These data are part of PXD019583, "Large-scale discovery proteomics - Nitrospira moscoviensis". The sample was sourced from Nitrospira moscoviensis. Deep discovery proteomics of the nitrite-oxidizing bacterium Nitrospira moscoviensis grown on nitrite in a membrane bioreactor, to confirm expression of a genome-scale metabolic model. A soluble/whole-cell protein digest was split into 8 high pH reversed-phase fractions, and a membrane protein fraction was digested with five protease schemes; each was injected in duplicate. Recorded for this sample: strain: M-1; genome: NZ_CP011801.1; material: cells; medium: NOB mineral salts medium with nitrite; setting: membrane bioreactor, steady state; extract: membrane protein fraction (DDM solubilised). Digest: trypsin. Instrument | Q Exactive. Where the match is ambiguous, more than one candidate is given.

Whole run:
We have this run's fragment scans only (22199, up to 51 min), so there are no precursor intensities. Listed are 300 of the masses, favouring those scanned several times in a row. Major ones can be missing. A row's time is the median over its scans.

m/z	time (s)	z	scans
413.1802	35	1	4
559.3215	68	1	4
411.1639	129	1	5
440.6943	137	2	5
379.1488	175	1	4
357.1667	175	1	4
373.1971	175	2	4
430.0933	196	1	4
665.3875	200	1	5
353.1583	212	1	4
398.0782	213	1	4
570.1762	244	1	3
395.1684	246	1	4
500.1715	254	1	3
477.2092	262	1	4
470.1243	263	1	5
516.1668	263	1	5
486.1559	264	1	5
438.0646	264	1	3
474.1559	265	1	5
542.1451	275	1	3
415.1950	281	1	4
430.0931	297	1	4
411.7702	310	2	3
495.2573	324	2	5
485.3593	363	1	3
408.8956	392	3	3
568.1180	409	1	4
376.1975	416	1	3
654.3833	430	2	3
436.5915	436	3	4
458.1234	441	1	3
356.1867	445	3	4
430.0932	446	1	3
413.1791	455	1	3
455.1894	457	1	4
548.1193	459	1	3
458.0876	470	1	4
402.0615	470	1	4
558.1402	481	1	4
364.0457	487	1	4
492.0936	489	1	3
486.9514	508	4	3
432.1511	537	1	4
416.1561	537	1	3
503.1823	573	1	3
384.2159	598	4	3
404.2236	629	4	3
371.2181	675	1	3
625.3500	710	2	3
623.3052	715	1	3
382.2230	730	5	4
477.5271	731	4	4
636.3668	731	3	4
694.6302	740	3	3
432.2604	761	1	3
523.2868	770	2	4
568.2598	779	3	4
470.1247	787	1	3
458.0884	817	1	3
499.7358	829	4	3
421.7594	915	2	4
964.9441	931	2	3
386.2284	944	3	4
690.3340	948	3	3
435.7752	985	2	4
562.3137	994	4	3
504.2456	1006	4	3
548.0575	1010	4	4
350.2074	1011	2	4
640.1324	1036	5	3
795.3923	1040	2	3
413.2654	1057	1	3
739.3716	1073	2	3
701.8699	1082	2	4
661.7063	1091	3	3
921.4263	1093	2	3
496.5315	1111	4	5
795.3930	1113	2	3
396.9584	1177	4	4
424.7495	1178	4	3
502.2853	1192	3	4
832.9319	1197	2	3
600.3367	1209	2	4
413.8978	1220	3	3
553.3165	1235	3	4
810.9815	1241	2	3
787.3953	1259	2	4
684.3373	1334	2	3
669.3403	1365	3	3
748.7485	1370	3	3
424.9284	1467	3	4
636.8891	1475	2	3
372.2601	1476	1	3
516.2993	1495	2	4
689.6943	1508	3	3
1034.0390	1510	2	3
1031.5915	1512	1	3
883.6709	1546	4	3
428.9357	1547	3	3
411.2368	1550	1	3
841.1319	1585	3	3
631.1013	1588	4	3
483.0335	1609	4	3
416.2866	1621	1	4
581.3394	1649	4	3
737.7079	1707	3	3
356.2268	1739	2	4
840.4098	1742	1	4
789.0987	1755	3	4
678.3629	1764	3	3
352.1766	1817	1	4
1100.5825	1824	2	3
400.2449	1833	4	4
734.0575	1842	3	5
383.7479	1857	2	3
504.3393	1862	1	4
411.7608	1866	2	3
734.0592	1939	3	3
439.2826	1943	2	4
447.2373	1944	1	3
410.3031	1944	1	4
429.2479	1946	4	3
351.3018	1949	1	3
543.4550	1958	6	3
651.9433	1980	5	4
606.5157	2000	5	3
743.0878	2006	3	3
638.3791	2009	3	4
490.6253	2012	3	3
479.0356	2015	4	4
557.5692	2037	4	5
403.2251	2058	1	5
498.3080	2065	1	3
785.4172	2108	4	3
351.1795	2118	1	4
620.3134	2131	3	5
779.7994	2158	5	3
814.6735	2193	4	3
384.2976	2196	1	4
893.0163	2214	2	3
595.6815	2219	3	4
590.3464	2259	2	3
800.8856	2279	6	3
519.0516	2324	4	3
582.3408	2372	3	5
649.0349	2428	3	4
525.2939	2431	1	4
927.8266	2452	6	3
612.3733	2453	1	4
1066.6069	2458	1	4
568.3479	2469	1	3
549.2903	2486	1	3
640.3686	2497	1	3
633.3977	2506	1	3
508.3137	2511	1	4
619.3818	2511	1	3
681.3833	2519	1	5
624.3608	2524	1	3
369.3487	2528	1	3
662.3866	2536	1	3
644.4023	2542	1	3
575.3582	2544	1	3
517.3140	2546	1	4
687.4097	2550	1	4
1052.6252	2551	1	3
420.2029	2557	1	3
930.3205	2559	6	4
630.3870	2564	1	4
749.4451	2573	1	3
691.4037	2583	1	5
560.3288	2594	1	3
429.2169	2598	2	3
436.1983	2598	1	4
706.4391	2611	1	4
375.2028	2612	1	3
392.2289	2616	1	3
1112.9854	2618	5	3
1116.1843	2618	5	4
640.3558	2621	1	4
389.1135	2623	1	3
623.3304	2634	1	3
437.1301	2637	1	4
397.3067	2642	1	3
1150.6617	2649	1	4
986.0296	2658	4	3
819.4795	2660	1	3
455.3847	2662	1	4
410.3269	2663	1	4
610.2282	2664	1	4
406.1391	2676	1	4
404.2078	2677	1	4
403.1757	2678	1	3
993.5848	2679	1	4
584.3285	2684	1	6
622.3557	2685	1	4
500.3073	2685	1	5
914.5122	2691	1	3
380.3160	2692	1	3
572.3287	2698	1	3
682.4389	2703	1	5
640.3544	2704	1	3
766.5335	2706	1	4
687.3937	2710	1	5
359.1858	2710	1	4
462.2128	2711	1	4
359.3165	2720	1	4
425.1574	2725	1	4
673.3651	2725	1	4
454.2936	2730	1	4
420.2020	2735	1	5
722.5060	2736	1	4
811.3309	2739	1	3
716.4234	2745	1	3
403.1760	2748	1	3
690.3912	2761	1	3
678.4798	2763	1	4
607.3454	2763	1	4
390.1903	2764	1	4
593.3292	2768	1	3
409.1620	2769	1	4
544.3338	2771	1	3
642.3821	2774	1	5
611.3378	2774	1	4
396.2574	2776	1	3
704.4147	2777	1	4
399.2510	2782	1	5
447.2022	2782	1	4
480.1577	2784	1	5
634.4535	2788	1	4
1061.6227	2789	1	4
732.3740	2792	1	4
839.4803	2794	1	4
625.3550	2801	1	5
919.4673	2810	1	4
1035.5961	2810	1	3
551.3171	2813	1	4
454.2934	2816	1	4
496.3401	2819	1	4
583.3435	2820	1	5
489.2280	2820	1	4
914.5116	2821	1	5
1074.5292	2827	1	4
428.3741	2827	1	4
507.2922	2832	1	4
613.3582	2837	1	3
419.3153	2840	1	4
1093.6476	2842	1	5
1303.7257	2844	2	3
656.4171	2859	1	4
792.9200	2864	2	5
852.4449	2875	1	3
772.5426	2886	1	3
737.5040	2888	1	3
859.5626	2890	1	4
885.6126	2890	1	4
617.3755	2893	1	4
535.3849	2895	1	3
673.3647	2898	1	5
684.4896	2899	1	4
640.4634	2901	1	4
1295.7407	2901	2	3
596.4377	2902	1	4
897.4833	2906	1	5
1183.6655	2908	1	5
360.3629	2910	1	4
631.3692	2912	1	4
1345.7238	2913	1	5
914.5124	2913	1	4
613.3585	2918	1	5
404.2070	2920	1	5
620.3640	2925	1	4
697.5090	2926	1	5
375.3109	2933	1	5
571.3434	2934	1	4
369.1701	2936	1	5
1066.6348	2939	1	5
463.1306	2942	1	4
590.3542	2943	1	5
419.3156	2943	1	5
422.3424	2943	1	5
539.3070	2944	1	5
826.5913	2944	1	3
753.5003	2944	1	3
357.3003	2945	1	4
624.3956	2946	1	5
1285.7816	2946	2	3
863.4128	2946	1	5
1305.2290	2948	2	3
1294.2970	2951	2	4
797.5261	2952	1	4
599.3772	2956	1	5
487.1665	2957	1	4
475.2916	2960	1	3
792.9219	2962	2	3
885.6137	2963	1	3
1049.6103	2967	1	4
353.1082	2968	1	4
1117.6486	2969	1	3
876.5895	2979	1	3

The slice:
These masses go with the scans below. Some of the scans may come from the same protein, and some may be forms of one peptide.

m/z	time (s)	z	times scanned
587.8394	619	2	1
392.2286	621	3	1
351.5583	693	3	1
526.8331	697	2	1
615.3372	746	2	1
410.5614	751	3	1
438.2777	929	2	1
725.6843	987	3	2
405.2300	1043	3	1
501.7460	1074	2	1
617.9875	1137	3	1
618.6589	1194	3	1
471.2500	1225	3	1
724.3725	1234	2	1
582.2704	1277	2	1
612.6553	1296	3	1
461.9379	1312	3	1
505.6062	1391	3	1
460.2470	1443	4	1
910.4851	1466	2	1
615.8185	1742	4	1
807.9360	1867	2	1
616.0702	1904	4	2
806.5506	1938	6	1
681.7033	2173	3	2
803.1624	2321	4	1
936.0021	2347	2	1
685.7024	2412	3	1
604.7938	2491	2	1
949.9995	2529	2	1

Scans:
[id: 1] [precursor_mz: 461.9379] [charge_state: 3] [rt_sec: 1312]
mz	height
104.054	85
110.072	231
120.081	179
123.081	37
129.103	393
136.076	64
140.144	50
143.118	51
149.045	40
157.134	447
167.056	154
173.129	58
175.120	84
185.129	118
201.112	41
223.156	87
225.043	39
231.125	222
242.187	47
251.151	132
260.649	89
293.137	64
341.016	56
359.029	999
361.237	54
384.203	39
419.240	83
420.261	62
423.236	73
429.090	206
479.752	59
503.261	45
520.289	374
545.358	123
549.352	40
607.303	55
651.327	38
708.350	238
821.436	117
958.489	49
Marked peaks: {"y3 +FRT": 423.24, "y4 +P": 520.29, "y4(2+)": 260.65, "y5 +M": 651.33, "y6 +G": 708.35, "y7 +L": 821.44, "y8 +H": 958.49, "y8(2+)": 479.75, "b2 +AL": 185.13, "y4-NH3": 503.26, "b5-H2O": 545.36, "a2": 157.13, "internal HL-CO": 223.16, "internal LK": 242.19, "internal HL": 251.15, "Imm-M": 104.05, "Imm-H": 110.07, "Imm-F": 120.08}
Assignment: ALLKHLGMPFRT (almost certain, 99%)
From: Large ribosomal subunit protein uL5 (rplE, A0A0K2G9J7)

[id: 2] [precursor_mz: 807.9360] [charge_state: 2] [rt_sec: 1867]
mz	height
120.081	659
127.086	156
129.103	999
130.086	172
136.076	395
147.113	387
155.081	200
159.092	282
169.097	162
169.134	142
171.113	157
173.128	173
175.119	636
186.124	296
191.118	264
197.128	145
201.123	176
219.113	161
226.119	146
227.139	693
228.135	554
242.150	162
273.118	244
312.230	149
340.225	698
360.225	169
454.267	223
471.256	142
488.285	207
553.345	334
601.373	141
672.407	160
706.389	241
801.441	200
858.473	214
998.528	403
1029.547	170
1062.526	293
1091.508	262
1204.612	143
Marked peaks: {"y1 +K": 147.11, "y3 +NV": 360.23, "y4 +Q": 488.29, "y5 +I": 601.37, "y6 +A": 672.41, "y7 +E": 801.44, "y8 +G": 858.47, "y10 +GM[+15.9949]": 1062.53, "b2 +[+27.9949]-VV": 227.14, "b3 +L": 340.23, "b4 +N": 454.27, "y1-H2O": 129.10, "y1-NH3": 130.09, "y4-NH3": 471.26, "y10-CH4SO": 998.53, "a3": 312.23}
Assignment: [+27.9949]-VVLNVGM[+15.9949]GEAIQNVK (highly likely, 90%)
From: Large ribosomal subunit protein uL5 (rplE, A0A0K2G9J7)

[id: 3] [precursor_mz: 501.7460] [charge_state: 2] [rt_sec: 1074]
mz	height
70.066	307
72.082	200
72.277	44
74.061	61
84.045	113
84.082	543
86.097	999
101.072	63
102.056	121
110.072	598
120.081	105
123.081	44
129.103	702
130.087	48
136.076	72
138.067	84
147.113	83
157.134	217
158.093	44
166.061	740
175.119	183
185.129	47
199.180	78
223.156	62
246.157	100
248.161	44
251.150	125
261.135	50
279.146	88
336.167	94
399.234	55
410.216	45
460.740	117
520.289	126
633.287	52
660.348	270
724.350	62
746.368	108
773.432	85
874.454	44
Marked peaks: {"y4": 520.29, "y6 +GM[+15.9949]": 724.35, "b1 +[+27.9949]-H": 166.06, "b2 +L": 279.15, "b3 +G": 336.17, "y1-H2O": 102.06, "y6-CH4SO": 660.35, "y7-CH4SO": 773.43, "y7-H2O(2+)": 410.22, "b2-H2O": 261.14, "a1": 138.07, "a2": 251.15, "Imm-P": 70.07, "Imm-T": 74.06, "Imm-L/I": 86.10, "Imm-H": 110.07, "Imm-F": 120.08}
Assignment: [+27.9949]-HLGM[+15.9949]PFRT (highly likely, 90%)
From: Large ribosomal subunit protein uL5 (rplE, A0A0K2G9J7)

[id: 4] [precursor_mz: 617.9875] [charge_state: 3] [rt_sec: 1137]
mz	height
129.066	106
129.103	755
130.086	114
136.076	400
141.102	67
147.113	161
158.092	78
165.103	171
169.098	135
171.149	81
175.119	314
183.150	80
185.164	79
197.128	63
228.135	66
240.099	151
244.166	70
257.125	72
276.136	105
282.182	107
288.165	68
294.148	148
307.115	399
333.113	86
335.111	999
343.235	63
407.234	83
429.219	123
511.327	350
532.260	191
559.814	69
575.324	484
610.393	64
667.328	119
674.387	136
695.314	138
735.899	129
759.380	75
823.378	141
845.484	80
Marked peaks: {"y1 +K": 147.11, "y2 +M[+15.9949]": 294.15, "y3 +L": 407.23, "y5 +PA": 575.32, "y5(2+)": 288.17, "y6 +V": 674.39, "b4": 532.26, "b5 +Y": 695.31, "b6 +Q": 823.38, "y1-H2O": 129.10, "y1-NH3": 130.09, "y2-H2O": 276.14, "y3-CH4SO": 343.24, "y5-CH4SO": 511.33, "y6-CH4SO": 610.39, "b6-CH4SO": 759.38, "a5": 667.33, "internal PAL": 282.18, "internal PALM[+15.9949]": 429.22, "Imm-Y": 136.08}
Assignment: LRDM[+15.9949]YQQQVVPALM[+15.9949]K (almost certain, 99%)
From: Large ribosomal subunit protein uL5 (rplE, A0A0K2G9J7)

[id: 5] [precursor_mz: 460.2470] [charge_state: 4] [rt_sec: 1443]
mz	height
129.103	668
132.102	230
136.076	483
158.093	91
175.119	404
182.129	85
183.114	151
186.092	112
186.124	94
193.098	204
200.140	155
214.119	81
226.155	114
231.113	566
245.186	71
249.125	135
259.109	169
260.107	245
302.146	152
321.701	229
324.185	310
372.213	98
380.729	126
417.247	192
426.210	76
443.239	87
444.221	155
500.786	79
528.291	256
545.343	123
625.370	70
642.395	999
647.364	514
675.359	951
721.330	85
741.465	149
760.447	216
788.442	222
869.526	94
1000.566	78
Marked peaks: {"y1 +R": 175.12, "y3 +LE": 417.25, "y4 +K": 545.34, "y5 +P": 642.40, "y5(2+)": 321.70, "y6 +V": 741.47, "y7 +Q": 869.53, "y8 +M": 1000.57, "y8(2+)": 500.79, "y1-NH3": 158.09, "y5-NH3": 625.37, "b2-H2O": 259.11, "b6-H2O": 721.33, "a2": 249.13, "Imm-Y": 136.08}
Assignment: EFGYKNVMQVPKLER (almost certain, 99%)
From: Large ribosomal subunit protein uL5 (rplE, A0A0K2G9J7)

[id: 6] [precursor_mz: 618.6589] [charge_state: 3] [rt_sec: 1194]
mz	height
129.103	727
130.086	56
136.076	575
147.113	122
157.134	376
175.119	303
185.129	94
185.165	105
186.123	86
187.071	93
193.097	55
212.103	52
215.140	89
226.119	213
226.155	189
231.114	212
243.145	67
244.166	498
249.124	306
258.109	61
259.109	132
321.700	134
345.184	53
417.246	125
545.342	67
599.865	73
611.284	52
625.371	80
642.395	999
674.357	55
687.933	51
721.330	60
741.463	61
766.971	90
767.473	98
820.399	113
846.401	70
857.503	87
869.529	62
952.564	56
Compared with scan 5, this peptide measures about 16.00 Da heavier. Recurring here: that scan's y1, y3, y4, y5, y5(2+), y6 and y7.
Marked peaks: {"y1 +R": 175.12, "y3 +LE": 417.25, "y4 +K": 545.34, "y5 +P": 642.40, "y5(2+)": 321.70, "y6 +V": 741.46, "y7 +Q": 869.53, "y5-NH3": 625.37, "y8-CH4SO": 952.56, "b2-H2O": 259.11, "b6-H2O": 721.33, "b7-H2O": 820.40, "a2": 249.12, "internal PK": 226.16, "internal KN": 243.15, "Imm-Y": 136.08}
Assignment: EFGYKNVM[+15.9949]QVPKLER (highly likely, 90%)
From: Large ribosomal subunit protein uL5 (rplE, A0A0K2G9J7)

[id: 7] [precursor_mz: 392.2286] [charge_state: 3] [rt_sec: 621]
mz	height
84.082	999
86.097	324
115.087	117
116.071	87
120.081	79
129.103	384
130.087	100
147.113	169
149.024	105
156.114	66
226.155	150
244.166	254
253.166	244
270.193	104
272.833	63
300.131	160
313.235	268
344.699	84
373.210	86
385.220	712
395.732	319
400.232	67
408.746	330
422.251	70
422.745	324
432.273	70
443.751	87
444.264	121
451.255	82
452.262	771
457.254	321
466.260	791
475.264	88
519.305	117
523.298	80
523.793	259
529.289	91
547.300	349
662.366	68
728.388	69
Marked peaks: {"y1 +K": 147.11, "y2 +P": 244.17, "y7(2+)": 395.73, "b2 +IR": 270.19, "b3 +D": 385.22, "b5(2+) +FR": 344.70, "b6(2+) +G": 373.21, "b7(2+) +V": 422.75, "b8(2+) +S": 466.26, "y1-H2O": 129.10, "y1-NH3": 130.09, "y2-H2O": 226.16, "b2-NH3": 253.17, "b6-NH3": 728.39, "b8-H2O(2+)": 457.25, "internal RGVS": 400.23, "Imm-K-NH3": 84.08, "Imm-L/I": 86.10, "Imm-F": 120.08}
Assignment: IRDFRGVSPK (almost certain, 99%)
From: Large ribosomal subunit protein uL5 (rplE, A0A0K2G9J7)

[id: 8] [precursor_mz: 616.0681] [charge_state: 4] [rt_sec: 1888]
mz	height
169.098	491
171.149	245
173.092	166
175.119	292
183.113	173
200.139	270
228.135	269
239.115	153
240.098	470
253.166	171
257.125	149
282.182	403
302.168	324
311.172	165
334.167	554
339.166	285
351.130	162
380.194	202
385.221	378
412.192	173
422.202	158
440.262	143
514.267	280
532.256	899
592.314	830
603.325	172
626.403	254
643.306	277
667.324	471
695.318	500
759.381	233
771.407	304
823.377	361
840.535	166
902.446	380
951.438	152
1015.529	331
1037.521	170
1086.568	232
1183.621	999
Marked peaks: {"y4": 514.27, "y5 +E": 643.31, "y6 +K": 771.41, "y7 +M": 902.45, "y8 +L": 1015.53, "y9 +A": 1086.57, "y10 +P": 1183.62, "y10(2+)": 592.31, "b3 +LRD": 385.22, "b4 +M[+15.9949]": 532.26, "b5 +Y": 695.32, "b6 +Q": 823.38, "b6(2+)": 412.19, "b7 +Q": 951.44, "b2-NH3": 253.17, "b6-CH4SO": 759.38, "a5": 667.32, "internal PA": 169.10, "internal QV-CO": 200.14, "internal QV": 228.14, "internal QQ": 257.13, "internal PAL": 282.18}
Assignment: LRDM[+15.9949]YQQQVVPALMKEFGYK at M+1 (almost certain, 98%)
From: Large ribosomal subunit protein uL5 (rplE, A0A0K2G9J7)

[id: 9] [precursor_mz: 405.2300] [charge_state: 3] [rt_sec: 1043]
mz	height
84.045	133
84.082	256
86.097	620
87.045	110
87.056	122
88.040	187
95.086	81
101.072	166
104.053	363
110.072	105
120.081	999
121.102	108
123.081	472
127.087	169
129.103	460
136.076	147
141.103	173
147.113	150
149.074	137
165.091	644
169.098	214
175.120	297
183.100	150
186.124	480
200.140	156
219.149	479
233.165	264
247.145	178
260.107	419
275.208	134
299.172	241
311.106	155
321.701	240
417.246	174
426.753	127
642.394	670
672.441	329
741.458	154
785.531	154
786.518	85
Relative to scan 5, the neutral mass is about 624.29 Da lighter. Recurring here: scan 5's y1, y3, y5, y5(2+) and y6.
Marked peaks: {"y1 +R": 175.12, "y3 +LE": 417.25, "y5 +PK": 642.39, "y5(2+)": 321.70, "y6 +V": 741.46, "y7-NH3(2+)": 426.75, "a1": 87.06, "a2": 186.12, "Imm-E-H2O": 84.05, "Imm-K-NH3": 84.08, "Imm-L/I": 86.10, "Imm-Q": 101.07, "Imm-M": 104.05}
Assignment: NVMQVPKLER (highly likely, 90%)
From: Large ribosomal subunit protein uL5 (rplE, A0A0K2G9J7)

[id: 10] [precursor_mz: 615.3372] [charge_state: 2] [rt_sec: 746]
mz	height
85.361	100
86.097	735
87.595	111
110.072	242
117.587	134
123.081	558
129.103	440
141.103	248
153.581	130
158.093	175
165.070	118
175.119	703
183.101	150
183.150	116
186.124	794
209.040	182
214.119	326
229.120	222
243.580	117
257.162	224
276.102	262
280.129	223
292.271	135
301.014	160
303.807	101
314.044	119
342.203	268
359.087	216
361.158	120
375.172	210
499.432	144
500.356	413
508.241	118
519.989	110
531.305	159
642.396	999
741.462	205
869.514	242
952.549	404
Relative to scan 9, this peptide measures about 15.99 Da heavier. Recurring here: scan 9's y1, y5 and y6.
Marked peaks: {"y1 +R": 175.12, "y5": 642.40, "y6 +V": 741.46, "y7 +Q": 869.51, "b2 +NV": 214.12, "b3 +M[+15.9949]": 361.16, "y1-NH3": 158.09, "a2": 186.12, "internal M[+15.9949]Q": 276.10, "internal VM[+15.9949]Q": 375.17, "Imm-L/I": 86.10}
Assignment: NVM[+15.9949]QVPKLER (almost certain, 99%)
From: Large ribosomal subunit protein uL5 (rplE, A0A0K2G9J7)

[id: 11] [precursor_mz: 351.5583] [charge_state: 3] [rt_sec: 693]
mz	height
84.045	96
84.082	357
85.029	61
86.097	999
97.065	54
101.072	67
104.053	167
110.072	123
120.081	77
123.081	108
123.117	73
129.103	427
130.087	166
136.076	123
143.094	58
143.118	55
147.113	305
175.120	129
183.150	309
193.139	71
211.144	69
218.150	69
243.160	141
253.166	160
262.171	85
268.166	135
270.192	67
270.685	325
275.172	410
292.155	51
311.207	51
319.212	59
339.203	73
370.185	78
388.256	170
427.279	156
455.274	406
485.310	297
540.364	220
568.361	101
Marked peaks: {"y1 +K": 147.11, "y2 +A": 218.15, "y3 +G": 275.17, "y4 +I": 388.26, "y5 +P": 485.31, "y5(2+)": 243.16, "b2 +LR": 270.19, "b4 +QG": 455.27, "b5 +L": 568.36, "y1-H2O": 129.10, "y1-NH3": 130.09, "b2-NH3": 253.17, "a4": 427.28, "a5": 540.36, "internal LP-CO": 183.15, "internal LP": 211.14, "internal GLP": 268.17, "internal PIGA": 339.20, "Imm-Q-NH3": 84.05, "Imm-K-NH3": 84.08, "Imm-L/I": 86.10, "Imm-Q": 101.07}
Assignment: LRQGLPIGAK (almost certain, 99%)
From: Large ribosomal subunit protein uL5 (rplE, A0A0K2G9J7)

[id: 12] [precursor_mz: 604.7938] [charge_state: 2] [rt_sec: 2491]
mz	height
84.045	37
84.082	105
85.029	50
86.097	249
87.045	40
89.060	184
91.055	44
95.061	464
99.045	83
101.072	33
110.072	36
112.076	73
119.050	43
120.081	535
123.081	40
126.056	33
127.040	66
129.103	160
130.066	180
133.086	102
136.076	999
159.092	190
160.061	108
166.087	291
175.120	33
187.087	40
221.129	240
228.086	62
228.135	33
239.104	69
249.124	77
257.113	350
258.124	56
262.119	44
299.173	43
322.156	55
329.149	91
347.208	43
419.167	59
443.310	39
Marked peaks: -
Assignment: no peptide assigned

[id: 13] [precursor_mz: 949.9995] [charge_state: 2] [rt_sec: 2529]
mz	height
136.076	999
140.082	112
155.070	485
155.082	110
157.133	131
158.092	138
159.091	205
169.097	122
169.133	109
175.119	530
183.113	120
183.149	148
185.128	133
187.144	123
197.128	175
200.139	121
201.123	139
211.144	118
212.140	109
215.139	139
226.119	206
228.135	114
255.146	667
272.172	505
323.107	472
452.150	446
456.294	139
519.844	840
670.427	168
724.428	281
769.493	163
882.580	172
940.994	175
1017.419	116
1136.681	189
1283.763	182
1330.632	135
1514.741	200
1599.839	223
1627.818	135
Marked peaks: {"y1 +R": 175.12, "y2 +P": 272.17, "y4 +AL": 456.29, "y6 +TL": 670.43, "y7 +V": 769.49, "y8 +L": 882.58, "y9(2+) +R": 519.84, "y12(2+) +FFD": 724.43, "b2 +[+27.9949]-MY": 323.11, "b3 +E": 452.15, "b7": 1017.42, "b12": 1514.74, "b13 +L": 1627.82, "y1-NH3": 158.09, "y2-NH3": 255.15, "y10-NH3": 1136.68, "y11-NH3": 1283.76, "a13": 1599.84, "precursor-H2O(2+)": 940.99, "internal LA-CO": 157.13, "internal VT-H2O": 183.11, "internal LP-CO": 183.15, "internal LA": 185.13, "internal TL-CO": 187.14, "internal TL-H2O": 197.13, "internal VT": 201.12, "internal LP": 211.14, "internal TL": 215.14, "Imm-Y": 136.08}
Assignment: [+27.9949]-MYEFFDRLVTLALPR (highly likely, 85%)
From: Large ribosomal subunit protein uL5 (rplE, A0A0K2G9J7)

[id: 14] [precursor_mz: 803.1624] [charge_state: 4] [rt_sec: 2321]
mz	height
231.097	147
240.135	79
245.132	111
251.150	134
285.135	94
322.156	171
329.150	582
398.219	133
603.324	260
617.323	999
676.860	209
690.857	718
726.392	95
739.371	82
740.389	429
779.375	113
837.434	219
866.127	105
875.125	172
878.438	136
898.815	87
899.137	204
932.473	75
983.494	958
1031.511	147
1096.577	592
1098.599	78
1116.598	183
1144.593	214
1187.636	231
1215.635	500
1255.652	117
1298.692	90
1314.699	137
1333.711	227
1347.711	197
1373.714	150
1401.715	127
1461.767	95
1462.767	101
Marked peaks: {"y2 +YF": 329.15, "b10": 983.49, "b11 +I": 1096.58, "b12(2+) +H": 617.32, "b13(2+) +F": 690.86, "b14(2+) +V": 740.39, "b24(2+)": 1255.65, "b24(3+)": 837.43, "b25(3+) +L": 875.13, "b26(2+) +A": 1347.71, "b12-H2O": 1215.64, "b14-H2O": 1461.77, "internal IH": 251.15, "internal HF": 285.14, "internal IHF": 398.22, "b14-H2O M+1": 1462.77}
Assignment: LRNEAAGVGDIHFVPGNPRTFFGGLAWYF at M+1 (highly likely, 90%)
From: Putative TonB-dependent receptor (NITMOv2_0566, A0A0K2G8T2)

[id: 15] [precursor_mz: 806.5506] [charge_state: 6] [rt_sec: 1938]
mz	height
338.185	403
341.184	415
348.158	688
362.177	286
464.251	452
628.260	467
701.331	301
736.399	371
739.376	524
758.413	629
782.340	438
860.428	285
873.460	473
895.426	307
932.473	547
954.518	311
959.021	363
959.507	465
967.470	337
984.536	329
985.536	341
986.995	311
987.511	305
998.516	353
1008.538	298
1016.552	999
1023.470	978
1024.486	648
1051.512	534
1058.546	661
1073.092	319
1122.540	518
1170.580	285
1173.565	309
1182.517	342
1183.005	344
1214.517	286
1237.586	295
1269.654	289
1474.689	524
Marked peaks: -
Assignment: none found

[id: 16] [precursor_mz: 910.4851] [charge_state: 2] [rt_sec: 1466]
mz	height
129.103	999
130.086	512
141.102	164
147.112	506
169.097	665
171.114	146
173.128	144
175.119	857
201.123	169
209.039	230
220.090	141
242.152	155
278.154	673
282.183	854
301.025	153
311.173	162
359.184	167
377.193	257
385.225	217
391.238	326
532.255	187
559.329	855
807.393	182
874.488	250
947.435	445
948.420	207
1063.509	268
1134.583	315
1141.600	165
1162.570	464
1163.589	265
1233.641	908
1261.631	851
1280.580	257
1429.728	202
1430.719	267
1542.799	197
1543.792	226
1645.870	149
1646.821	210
Marked peaks: {"y1 +K": 147.11, "y2 +M": 278.15, "y3 +L": 391.24, "y5 +PA": 559.33, "b3 +LRD": 385.23, "b6 +MYQ": 807.39, "b8 +QQ": 1063.51, "b8(2+)": 532.26, "b9 +V": 1162.57, "b10 +V": 1261.63, "b12 +PA": 1429.73, "b13 +L": 1542.80, "y1-H2O": 129.10, "y1-NH3": 130.09, "a9": 1134.58, "a10": 1233.64, "internal PAL": 282.18, "b12 M+1": 1430.72, "b13 M+1": 1543.79}
Assignment: LRDMYQQQVVPALMK (almost certain, 99%)
From: Large ribosomal subunit protein uL5 (rplE, A0A0K2G9J7)

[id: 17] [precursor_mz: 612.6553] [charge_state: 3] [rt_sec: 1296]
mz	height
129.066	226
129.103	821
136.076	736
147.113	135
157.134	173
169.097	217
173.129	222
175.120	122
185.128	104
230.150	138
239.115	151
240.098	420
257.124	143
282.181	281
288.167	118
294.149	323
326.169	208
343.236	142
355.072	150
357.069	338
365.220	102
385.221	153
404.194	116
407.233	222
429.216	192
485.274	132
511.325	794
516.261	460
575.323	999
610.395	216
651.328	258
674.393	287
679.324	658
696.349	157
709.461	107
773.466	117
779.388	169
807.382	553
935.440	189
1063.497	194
Compared with scan 4, the neutral mass is about 16.00 Da lighter. Shared peaks include scan 4's y1, y2, y3, y5, y5(2+) and y6. Moved by the same mass: that scan's b4 to 516.26, b5 to 679.32, b6 to 807.38.
Marked peaks: {"y1 +K": 147.11, "y2 +M[+15.9949]": 294.15, "y3 +L": 407.23, "y5 +PA": 575.32, "y5(2+)": 288.17, "y6 +V": 674.39, "y7 +V": 773.47, "b3 +LRD": 385.22, "b4 +M": 516.26, "b5 +Y": 679.32, "b6 +Q": 807.38, "b6(2+)": 404.19, "b7 +Q": 935.44, "b8 +Q": 1063.50, "y1-H2O": 129.10, "y2-CH4SO": 230.15, "y3-CH4SO": 343.24, "y5-CH4SO": 511.33, "y6-CH4SO": 610.40, "y7-CH4SO": 709.46, "a5": 651.33, "a6": 779.39, "internal AL-CO": 157.13, "internal PA": 169.10, "internal AL": 185.13, "internal QQ": 257.12, "internal PAL": 282.18, "internal PALM[+15.9949]": 429.22, "Imm-Y": 136.08}
Assignment: LRDMYQQQVVPALM[+15.9949]K (almost certain, 99%)
From: Large ribosomal subunit protein uL5 (rplE, A0A0K2G9J7)

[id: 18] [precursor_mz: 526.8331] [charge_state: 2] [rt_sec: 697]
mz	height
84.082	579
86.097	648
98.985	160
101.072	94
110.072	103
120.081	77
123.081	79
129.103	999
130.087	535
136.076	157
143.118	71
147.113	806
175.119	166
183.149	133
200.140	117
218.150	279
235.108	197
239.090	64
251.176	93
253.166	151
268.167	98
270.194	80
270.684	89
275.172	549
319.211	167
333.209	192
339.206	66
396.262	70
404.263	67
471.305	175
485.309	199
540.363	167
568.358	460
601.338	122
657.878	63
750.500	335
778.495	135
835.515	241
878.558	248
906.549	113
Same neutral mass as scan 11, at another charge and at about the same time. Shared peaks include scan 11's b2, b5, y1, y2, y3 and y5.
Marked peaks: {"y1 +K": 147.11, "y2 +A": 218.15, "y3 +G": 275.17, "y5 +PI": 485.31, "b2 +LR": 270.19, "b5 +QGL": 568.36, "b6(2+) +P": 333.21, "b7 +I": 778.50, "b8 +G": 835.52, "b9 +A": 906.55, "y1-H2O": 129.10, "y1-NH3": 130.09, "y2-H2O": 200.14, "b2-NH3": 253.17, "a5": 540.36, "a7": 750.50, "a9": 878.56, "internal GLP": 268.17, "internal PIGA": 339.21, "Imm-K-NH3": 84.08, "Imm-L/I": 86.10, "Imm-Q": 101.07}
Assignment: LRQGLPIGAK (almost certain, 99%)
From: Large ribosomal subunit protein uL5 (rplE, A0A0K2G9J7)

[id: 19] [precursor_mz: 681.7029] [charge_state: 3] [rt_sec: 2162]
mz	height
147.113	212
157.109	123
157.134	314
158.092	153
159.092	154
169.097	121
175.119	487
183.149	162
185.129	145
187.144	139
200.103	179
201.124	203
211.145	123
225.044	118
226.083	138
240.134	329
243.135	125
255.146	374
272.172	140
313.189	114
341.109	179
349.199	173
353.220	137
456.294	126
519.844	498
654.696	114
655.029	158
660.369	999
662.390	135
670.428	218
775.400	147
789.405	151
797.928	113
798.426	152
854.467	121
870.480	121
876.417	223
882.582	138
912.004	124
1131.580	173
Compared with scan 13, the neutral mass is about 144.10 Da heavier. Shared peaks include that scan's y1, y2, y4, y6, y8 and y9(2+).
Marked peaks: {"y1 +R": 175.12, "y2 +P": 272.17, "y4 +AL": 456.29, "y6 +TL": 670.43, "y8 +LV": 882.58, "y9(2+) +R": 519.84, "y14(2+)": 870.48, "y1-H2O": 157.11, "y1-NH3": 158.09, "y2-NH3": 255.15, "precursor-CH4SO(3+)": 660.37}
Assignment: RM[+15.9949]YEFFDRLVTLALPR (highly likely, 90%)
From: Large ribosomal subunit protein uL5 (rplE, A0A0K2G9J7)

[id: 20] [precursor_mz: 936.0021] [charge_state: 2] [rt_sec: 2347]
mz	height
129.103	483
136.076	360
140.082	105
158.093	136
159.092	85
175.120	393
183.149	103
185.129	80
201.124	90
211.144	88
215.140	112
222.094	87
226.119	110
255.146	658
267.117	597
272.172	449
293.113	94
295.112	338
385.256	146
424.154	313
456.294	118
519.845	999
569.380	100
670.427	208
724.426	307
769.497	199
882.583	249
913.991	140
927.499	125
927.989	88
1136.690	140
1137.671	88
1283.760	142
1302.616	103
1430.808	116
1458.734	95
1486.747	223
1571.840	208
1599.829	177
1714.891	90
Against scan 13, the neutral mass is about 27.99 Da lighter. The peaks in common include that scan's y1, y2, y4, y6, y7, y8, y9(2+) and y12(2+). Moved by the same mass: that scan's b2 to 295.11, b3 to 424.15, b12 to 1486.75, b13 to 1599.83.
Marked peaks: {"y1 +R": 175.12, "y2 +P": 272.17, "y3 +L": 385.26, "y4 +A": 456.29, "y5 +L": 569.38, "y6 +T": 670.43, "y7 +V": 769.50, "y8 +L": 882.58, "y9(2+) +R": 519.85, "y12(2+) +FFD": 724.43, "b2 +MY": 295.11, "b3 +E": 424.15, "b10": 1302.62, "b12 +LA": 1486.75, "b13 +L": 1599.83, "y1-NH3": 158.09, "y2-NH3": 255.15, "y10-NH3": 1136.69, "y11-NH3": 1283.76, "y12-NH3": 1430.81, "a2": 267.12, "a13": 1571.84, "internal LP-CO": 183.15, "internal LA": 185.13, "internal VT": 201.12, "internal LP": 211.14, "internal TL": 215.14, "internal YE": 293.11, "Imm-Y": 136.08}
Assignment: MYEFFDRLVTLALPR (almost certain, 99%)
From: Large ribosomal subunit protein uL5 (rplE, A0A0K2G9J7)

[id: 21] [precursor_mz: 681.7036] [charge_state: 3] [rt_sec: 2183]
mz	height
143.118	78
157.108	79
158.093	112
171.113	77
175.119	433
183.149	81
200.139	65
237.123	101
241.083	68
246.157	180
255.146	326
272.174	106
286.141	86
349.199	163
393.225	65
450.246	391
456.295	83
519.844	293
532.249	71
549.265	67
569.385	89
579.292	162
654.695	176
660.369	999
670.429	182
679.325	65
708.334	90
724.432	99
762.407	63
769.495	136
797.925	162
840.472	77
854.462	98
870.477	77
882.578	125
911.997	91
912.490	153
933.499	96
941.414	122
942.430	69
The same precursor as scan 19 and at about the same time. Shared peaks include that scan's y1, y2, y4, y6, y8, y9(2+) and y14(2+).
Marked peaks: {"y1 +R": 175.12, "y2 +P": 272.17, "y4 +AL": 456.30, "y5 +L": 569.39, "y6 +T": 670.43, "y7 +V": 769.50, "y8 +L": 882.58, "y9(2+) +R": 519.84, "y12(2+) +FFD": 724.43, "y14(2+) +YE": 870.48, "y1-H2O": 157.11, "y1-NH3": 158.09, "y2-NH3": 255.15, "b5-CH4SO": 679.33, "b7-CH4SO": 941.41, "precursor-CH4SO(3+)": 660.37}
Assignment: RM[+15.9949]YEFFDRLVTLALPR (almost certain, 99%)
From: Large ribosomal subunit protein uL5 (rplE, A0A0K2G9J7)

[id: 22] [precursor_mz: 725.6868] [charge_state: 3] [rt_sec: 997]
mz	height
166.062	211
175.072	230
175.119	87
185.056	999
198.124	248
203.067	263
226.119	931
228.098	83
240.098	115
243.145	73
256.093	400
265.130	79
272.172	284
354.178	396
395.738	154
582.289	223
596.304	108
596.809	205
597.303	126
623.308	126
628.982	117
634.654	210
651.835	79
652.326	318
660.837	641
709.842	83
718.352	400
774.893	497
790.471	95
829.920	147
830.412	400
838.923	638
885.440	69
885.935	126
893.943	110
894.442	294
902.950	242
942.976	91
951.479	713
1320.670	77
Marked peaks: {"y1 +R": 175.12, "y2 +P": 272.17, "y6": 790.47, "y6(2+)": 395.74, "y10(2+)": 596.81, "y11 +Q": 1320.67, "y11(2+)": 660.84, "y12(2+) +D": 718.35, "y13(2+) +L": 774.89, "y14(2+) +Q": 838.92, "y15(2+) +Q": 902.95, "y16(2+) +P": 951.48, "y16(3+)": 634.65, "b2 +DS": 203.07, "y11-H2O(2+)": 651.84, "y11-NH3(2+)": 652.33, "y12-NH3(2+)": 709.84, "y14-H2O(2+)": 829.92, "y14-NH3(2+)": 830.41, "y15-H2O(2+)": 893.94, "y15-NH3(2+)": 894.44, "b2-H2O": 185.06, "b3-H2O": 256.09, "a2": 175.07, "internal PQ-CO": 198.12, "internal PQ": 226.12, "internal PQQ": 354.18, "internal PQQLD": 582.29}
Assignment: DSAPQQLDQGSEESKFRPR (almost certain, 99%)
From: Large ribosomal subunit protein uL5 (rplE, A0A0K2G9J7)

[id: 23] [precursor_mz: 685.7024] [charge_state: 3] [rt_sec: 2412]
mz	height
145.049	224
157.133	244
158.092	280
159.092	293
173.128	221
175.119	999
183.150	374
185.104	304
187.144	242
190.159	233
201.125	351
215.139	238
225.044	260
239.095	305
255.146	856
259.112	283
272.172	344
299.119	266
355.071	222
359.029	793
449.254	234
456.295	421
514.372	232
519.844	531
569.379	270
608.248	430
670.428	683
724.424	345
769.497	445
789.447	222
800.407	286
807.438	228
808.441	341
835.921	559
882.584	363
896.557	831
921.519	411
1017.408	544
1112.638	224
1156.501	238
Relative to scan 13, this peptide measures about 156.10 Da heavier. Shared peaks include that scan's y1, y2, y4, y6, y7, y8, y9(2+) and y12(2+). Shifted by that mass: scan 13's b3 to 608.25 (b4 here).
Marked peaks: {"y1 +R": 175.12, "y2 +P": 272.17, "y4 +AL": 456.30, "y5 +L": 569.38, "y6 +T": 670.43, "y7 +V": 769.50, "y8 +L": 882.58, "y9(2+) +R": 519.84, "y12(2+) +FFD": 724.42, "b1 +[+27.9949]-R": 185.10, "b4 +MYE": 608.25, "b7 +FFD": 1017.41, "b12(2+)": 800.41, "b13(2+) +A": 835.92, "y1-NH3": 158.09, "y2-NH3": 255.15, "b2-NH3": 299.12, "b8-NH3": 1156.50, "internal VT-CO": 173.13, "internal TL-CO": 187.14, "internal VT": 201.13, "internal TL": 215.14}
Assignment: [+27.9949]-RMYEFFDRLVTLALPR (highly likely, 90%)
From: Large ribosomal subunit protein uL5 (rplE, A0A0K2G9J7)

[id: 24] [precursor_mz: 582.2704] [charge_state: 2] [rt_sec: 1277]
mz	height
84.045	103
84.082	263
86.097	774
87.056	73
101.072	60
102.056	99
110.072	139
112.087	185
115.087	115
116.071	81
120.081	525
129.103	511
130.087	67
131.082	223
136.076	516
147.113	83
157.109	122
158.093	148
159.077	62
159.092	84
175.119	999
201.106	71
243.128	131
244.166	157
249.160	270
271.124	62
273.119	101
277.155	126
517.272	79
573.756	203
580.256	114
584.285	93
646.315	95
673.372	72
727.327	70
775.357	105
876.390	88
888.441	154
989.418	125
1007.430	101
Marked peaks: {"y1 +R": 175.12, "y4 +FFD": 584.29, "y6 +YE": 876.39, "y7 +M": 1007.43, "b4": 580.26, "b5 +F": 727.33, "b7 +FD": 989.42, "y1-H2O": 157.11, "y1-NH3": 158.09, "y2-NH3": 273.12, "b2-NH3": 271.12, "precursor-NH3(2+)": 573.76, "Imm-E-H2O": 84.05, "Imm-E": 102.06, "Imm-R-NH3": 112.09, "Imm-F": 120.08, "Imm-Y": 136.08}
Assignment: RMYEFFDR (almost certain, 99%)
From: Large ribosomal subunit protein uL5 (rplE, A0A0K2G9J7)
Probable co-eluting peptide: YLIEEGGIDR, charge 2, m/z 582.80; its peaks: b2 277.16, y5 517.27, y6 646.32, y7 775.36, y8 888.44

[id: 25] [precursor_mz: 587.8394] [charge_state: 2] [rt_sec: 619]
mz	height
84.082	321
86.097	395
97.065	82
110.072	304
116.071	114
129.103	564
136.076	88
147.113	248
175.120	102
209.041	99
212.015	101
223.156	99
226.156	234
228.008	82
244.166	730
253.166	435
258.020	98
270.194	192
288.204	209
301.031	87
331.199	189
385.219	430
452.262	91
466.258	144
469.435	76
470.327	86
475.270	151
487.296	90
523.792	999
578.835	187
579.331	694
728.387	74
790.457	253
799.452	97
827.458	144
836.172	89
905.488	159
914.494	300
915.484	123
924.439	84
The same neutral mass as scan 7, at another charge and at about the same time. The peaks in common include scan 7's b2, b3, b8(2+), y1 and y2.
Marked peaks: {"y1 +K": 147.11, "y2 +P": 244.17, "y3 +S": 331.20, "y5 +GV": 487.30, "y7 +FR": 790.46, "y8 +D": 905.49, "b2 +IR": 270.19, "b3 +D": 385.22, "b8(2+)": 466.26, "y1-H2O": 129.10, "y2-H2O": 226.16, "b2-NH3": 253.17, "b6-NH3": 728.39, "b7-NH3": 827.46, "b8-NH3": 914.49, "precursor-H2O(2+)": 578.84, "precursor-NH3(2+)": 579.33, "Imm-K-NH3": 84.08, "Imm-L/I": 86.10}
Assignment: IRDFRGVSPK (almost certain, 99%)
From: Large ribosomal subunit protein uL5 (rplE, A0A0K2G9J7)

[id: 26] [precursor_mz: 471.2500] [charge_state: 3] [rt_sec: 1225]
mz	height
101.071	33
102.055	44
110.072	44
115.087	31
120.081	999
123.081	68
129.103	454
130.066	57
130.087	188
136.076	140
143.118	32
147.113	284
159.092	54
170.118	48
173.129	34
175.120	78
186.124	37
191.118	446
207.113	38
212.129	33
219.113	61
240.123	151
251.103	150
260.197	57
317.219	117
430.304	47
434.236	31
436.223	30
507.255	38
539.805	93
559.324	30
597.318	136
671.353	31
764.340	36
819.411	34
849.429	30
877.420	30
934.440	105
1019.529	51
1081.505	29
Marked peaks: {"y1 +K": 147.11, "y2 +L": 260.20, "y3 +G": 317.22, "y4 +L": 430.30, "y10(2+)": 539.81, "y11(2+) +D": 597.32, "b2 +AF": 219.11, "y1-H2O": 129.10, "y1-NH3": 130.09, "a2": 191.12, "Imm-F": 120.08, "Imm-Y": 136.08}
Assignment: AFDGRGNYTLGLK (almost certain, 99%)
From: Large ribosomal subunit protein uL5 (rplE, A0A0K2G9J7)

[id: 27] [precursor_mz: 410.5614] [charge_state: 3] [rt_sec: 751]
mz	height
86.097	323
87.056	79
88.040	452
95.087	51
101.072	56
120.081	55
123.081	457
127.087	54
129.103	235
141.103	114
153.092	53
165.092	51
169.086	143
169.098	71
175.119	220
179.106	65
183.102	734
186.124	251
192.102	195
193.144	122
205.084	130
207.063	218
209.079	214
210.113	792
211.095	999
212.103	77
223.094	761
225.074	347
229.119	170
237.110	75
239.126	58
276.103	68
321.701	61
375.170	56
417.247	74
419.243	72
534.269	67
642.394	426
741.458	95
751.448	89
Same neutral mass as scan 10, at another charge and at about the same time. The peaks in common include scan 10's y1, y5 and y6.
Marked peaks: {"y1 +R": 175.12, "y3 +LE": 417.25, "y5 +PK": 642.39, "y5(2+)": 321.70, "y6 +V": 741.46, "a1": 87.06, "a2": 186.12, "Imm-L/I": 86.10, "Imm-Q": 101.07}
Assignment: NVM[+15.9949]QVPKLER (highly likely, 90%)
From: Large ribosomal subunit protein uL5 (rplE, A0A0K2G9J7)

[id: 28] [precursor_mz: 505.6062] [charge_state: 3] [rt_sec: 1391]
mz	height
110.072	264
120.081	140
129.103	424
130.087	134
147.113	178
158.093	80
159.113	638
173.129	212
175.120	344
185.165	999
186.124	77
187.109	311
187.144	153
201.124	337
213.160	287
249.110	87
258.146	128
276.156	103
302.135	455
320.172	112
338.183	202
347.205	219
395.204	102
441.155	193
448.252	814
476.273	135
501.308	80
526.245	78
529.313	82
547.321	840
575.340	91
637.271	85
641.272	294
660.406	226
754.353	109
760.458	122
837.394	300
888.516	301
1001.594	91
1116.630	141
Marked peaks: {"y1 +R": 175.12, "y3 +TA": 347.21, "y4 +T": 448.25, "y5 +V": 547.32, "y6 +I": 660.41, "b2 +SI": 201.12, "b3 +H": 338.18, "b4 +G": 395.20, "b5 +M": 526.25, "b6 +D": 641.27, "b7 +I": 754.35, "y1-NH3": 158.09, "y5-H2O": 529.31, "b3-H2O": 320.17, "b8-H2O": 837.39, "a2": 173.13, "internal IV-CO": 185.17, "internal IV": 213.16, "internal HGMD": 441.16, "Imm-H": 110.07}
Assignment: SIHGMDITIVTTAR (almost certain, 99%)
From: Large ribosomal subunit protein uL5 (rplE, A0A0K2G9J7)

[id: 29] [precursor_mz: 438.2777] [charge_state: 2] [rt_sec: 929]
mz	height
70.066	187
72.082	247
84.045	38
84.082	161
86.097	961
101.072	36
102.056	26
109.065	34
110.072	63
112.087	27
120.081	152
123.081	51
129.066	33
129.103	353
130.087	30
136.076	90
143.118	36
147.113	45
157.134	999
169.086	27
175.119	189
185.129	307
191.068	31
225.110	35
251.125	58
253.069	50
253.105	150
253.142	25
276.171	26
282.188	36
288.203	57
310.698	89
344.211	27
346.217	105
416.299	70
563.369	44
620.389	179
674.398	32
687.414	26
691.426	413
Marked peaks: {"y1 +R": 175.12, "y2 +L": 288.20, "y3 +K": 416.30, "y4 +F": 563.37, "y4(2+)": 282.19, "y5 +G": 620.39, "y5(2+)": 310.70, "y6 +A": 691.43, "y6(2+)": 346.22, "b2 +AI": 185.13, "y6-NH3": 674.40, "a2": 157.13, "internal AG-CO": 101.07, "internal AG": 129.07, "internal FK": 276.17, "Imm-K-NH3": 84.08, "Imm-L/I": 86.10, "Imm-R-NH3": 112.09, "Imm-F": 120.08}
Assignment: AIAGFKLR (almost certain, 99%)
From: Large ribosomal subunit protein uL5 (rplE, A0A0K2G9J7)

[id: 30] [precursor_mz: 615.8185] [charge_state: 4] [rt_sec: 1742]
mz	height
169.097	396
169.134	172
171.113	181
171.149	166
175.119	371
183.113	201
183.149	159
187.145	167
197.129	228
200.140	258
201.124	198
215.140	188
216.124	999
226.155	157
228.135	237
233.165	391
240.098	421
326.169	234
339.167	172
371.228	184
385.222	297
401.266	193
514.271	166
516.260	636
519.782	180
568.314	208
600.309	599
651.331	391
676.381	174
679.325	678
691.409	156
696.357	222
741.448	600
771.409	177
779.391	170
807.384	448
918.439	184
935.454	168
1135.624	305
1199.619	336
Compared with scan 17, this peptide measures about 624.30 Da heavier. Recurring here: that scan's b3, b4, b5, b6 and b7. Shifted by that mass, divided by the ion's charge: scan 17's y1 to 771.41 (y6 here), y2 to 918.44 (y7 here), y5 to 1199.62 (y10 here), y5(2+) to 600.31 (y10(2+) here).
Marked peaks: {"y4": 514.27, "y6 +KE": 771.41, "y7 +M[+15.9949]": 918.44, "y10 +PAL": 1199.62, "y10(2+)": 600.31, "b3 +LRD": 385.22, "b4 +M": 516.26, "b5 +Y": 679.33, "b6 +Q": 807.38, "b7 +Q": 935.45, "y10-CH4SO": 1135.62, "y10-CH4SO(2+)": 568.31, "a5": 651.33, "a6": 779.39}
Assignment: LRDMYQQQVVPALM[+15.9949]KEFGYK (highly likely, 90%)
From: Large ribosomal subunit protein uL5 (rplE, A0A0K2G9J7)

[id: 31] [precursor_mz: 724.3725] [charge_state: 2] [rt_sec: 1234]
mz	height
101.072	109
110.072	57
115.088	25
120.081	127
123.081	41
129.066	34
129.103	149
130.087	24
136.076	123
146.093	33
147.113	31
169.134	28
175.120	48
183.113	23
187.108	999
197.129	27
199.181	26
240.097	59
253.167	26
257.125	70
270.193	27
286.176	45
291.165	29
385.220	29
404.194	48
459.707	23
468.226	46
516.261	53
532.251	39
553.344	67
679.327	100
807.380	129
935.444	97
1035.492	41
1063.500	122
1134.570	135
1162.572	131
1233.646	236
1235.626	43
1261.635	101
Against scan 16, this peptide measures about 372.23 Da lighter. Recurring here: scan 16's b3, b6, b8, b8(2+), b9 and b10. Moved by the same mass: scan 16's y5 to 187.11 (y2 here).
Marked peaks: {"y2 +PA": 187.11, "y3 +V": 286.18, "b2 +LR": 270.19, "b3 +D": 385.22, "b4 +M": 516.26, "b5 +Y": 679.33, "b6 +Q": 807.38, "b6(2+)": 404.19, "b7 +Q": 935.44, "b7(2+)": 468.23, "b8 +Q": 1063.50, "b8(2+)": 532.25, "b9 +V": 1162.57, "b10 +V": 1261.64, "b2-NH3": 253.17, "b7-NH3(2+)": 459.71, "a9": 1134.57, "a10": 1233.65, "internal VP-CO": 169.13, "internal VP": 197.13, "internal QQ": 257.13, "Imm-Q": 101.07, "Imm-Y": 136.08}
Assignment: LRDMYQQQVVPA (almost certain, 99%)
From: Large ribosomal subunit protein uL5 (rplE, A0A0K2G9J7)

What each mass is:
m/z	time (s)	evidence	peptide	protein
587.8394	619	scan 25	IRDFRGVSPK	rplE
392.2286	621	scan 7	IRDFRGVSPK	rplE
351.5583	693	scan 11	LRQGLPIGAK	rplE
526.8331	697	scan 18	LRQGLPIGAK	rplE
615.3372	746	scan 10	NVM[+15.9949]QVPKLER	rplE
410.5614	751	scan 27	NVM[+15.9949]QVPKLER	rplE
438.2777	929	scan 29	AIAGFKLR	rplE
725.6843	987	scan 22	DSAPQQLDQGSEESKFRPR	rplE
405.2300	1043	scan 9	NVMQVPKLER	rplE
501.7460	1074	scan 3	[+27.9949]-HLGM[+15.9949]PFRT	rplE
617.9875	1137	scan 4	LRDM[+15.9949]YQQQVVPALM[+15.9949]K	rplE
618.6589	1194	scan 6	EFGYKNVM[+15.9949]QVPKLER	rplE
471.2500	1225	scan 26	AFDGRGNYTLGLK	rplE
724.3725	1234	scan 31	LRDMYQQQVVPA	rplE
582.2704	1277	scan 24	RMYEFFDR	rplE
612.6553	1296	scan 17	LRDMYQQQVVPALM[+15.9949]K	rplE
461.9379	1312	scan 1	ALLKHLGMPFRT	rplE
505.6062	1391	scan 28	SIHGMDITIVTTAR	rplE
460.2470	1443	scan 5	EFGYKNVMQVPKLER	rplE
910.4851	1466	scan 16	LRDMYQQQVVPALMK	rplE
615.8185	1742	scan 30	LRDMYQQQVVPALM[+15.9949]KEFGYK	rplE
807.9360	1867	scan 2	[+27.9949]-VVLNVGM[+15.9949]GEAIQNVK	rplE
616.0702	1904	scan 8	LRDM[+15.9949]YQQQVVPALMKEFGYK at M+1	rplE
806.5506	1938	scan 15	no label	-
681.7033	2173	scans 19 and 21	RM[+15.9949]YEFFDRLVTLALPR	rplE
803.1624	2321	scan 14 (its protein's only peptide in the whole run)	LRNEAAGVGDIHFVPGNPRTFFGGLAWYF at M+1	Putative TonB-dependent receptor (A0A0K2G8T2) (rests on one peptide)
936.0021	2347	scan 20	MYEFFDRLVTLALPR	rplE
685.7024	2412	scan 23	[+27.9949]-RMYEFFDRLVTLALPR	rplE
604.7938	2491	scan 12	no label	-
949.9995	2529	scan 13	[+27.9949]-MYEFFDRLVTLALPR	rplE

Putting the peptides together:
- Scans 1, 2, 3, 4, 5, 6, 7, 8, 9, 10, 11, 13, 16, 17, 18, 19, 20, 21, 22, 23, 24, 25, 26, 27, 28, 29, 30 and 31: 17 peptides of Large ribosomal subunit protein uL5 (rplE, A0A0K2G9J7). These scans cover residues 21-84, 109-124, 131-169, 184-197 and 204-215 of its 215 residues.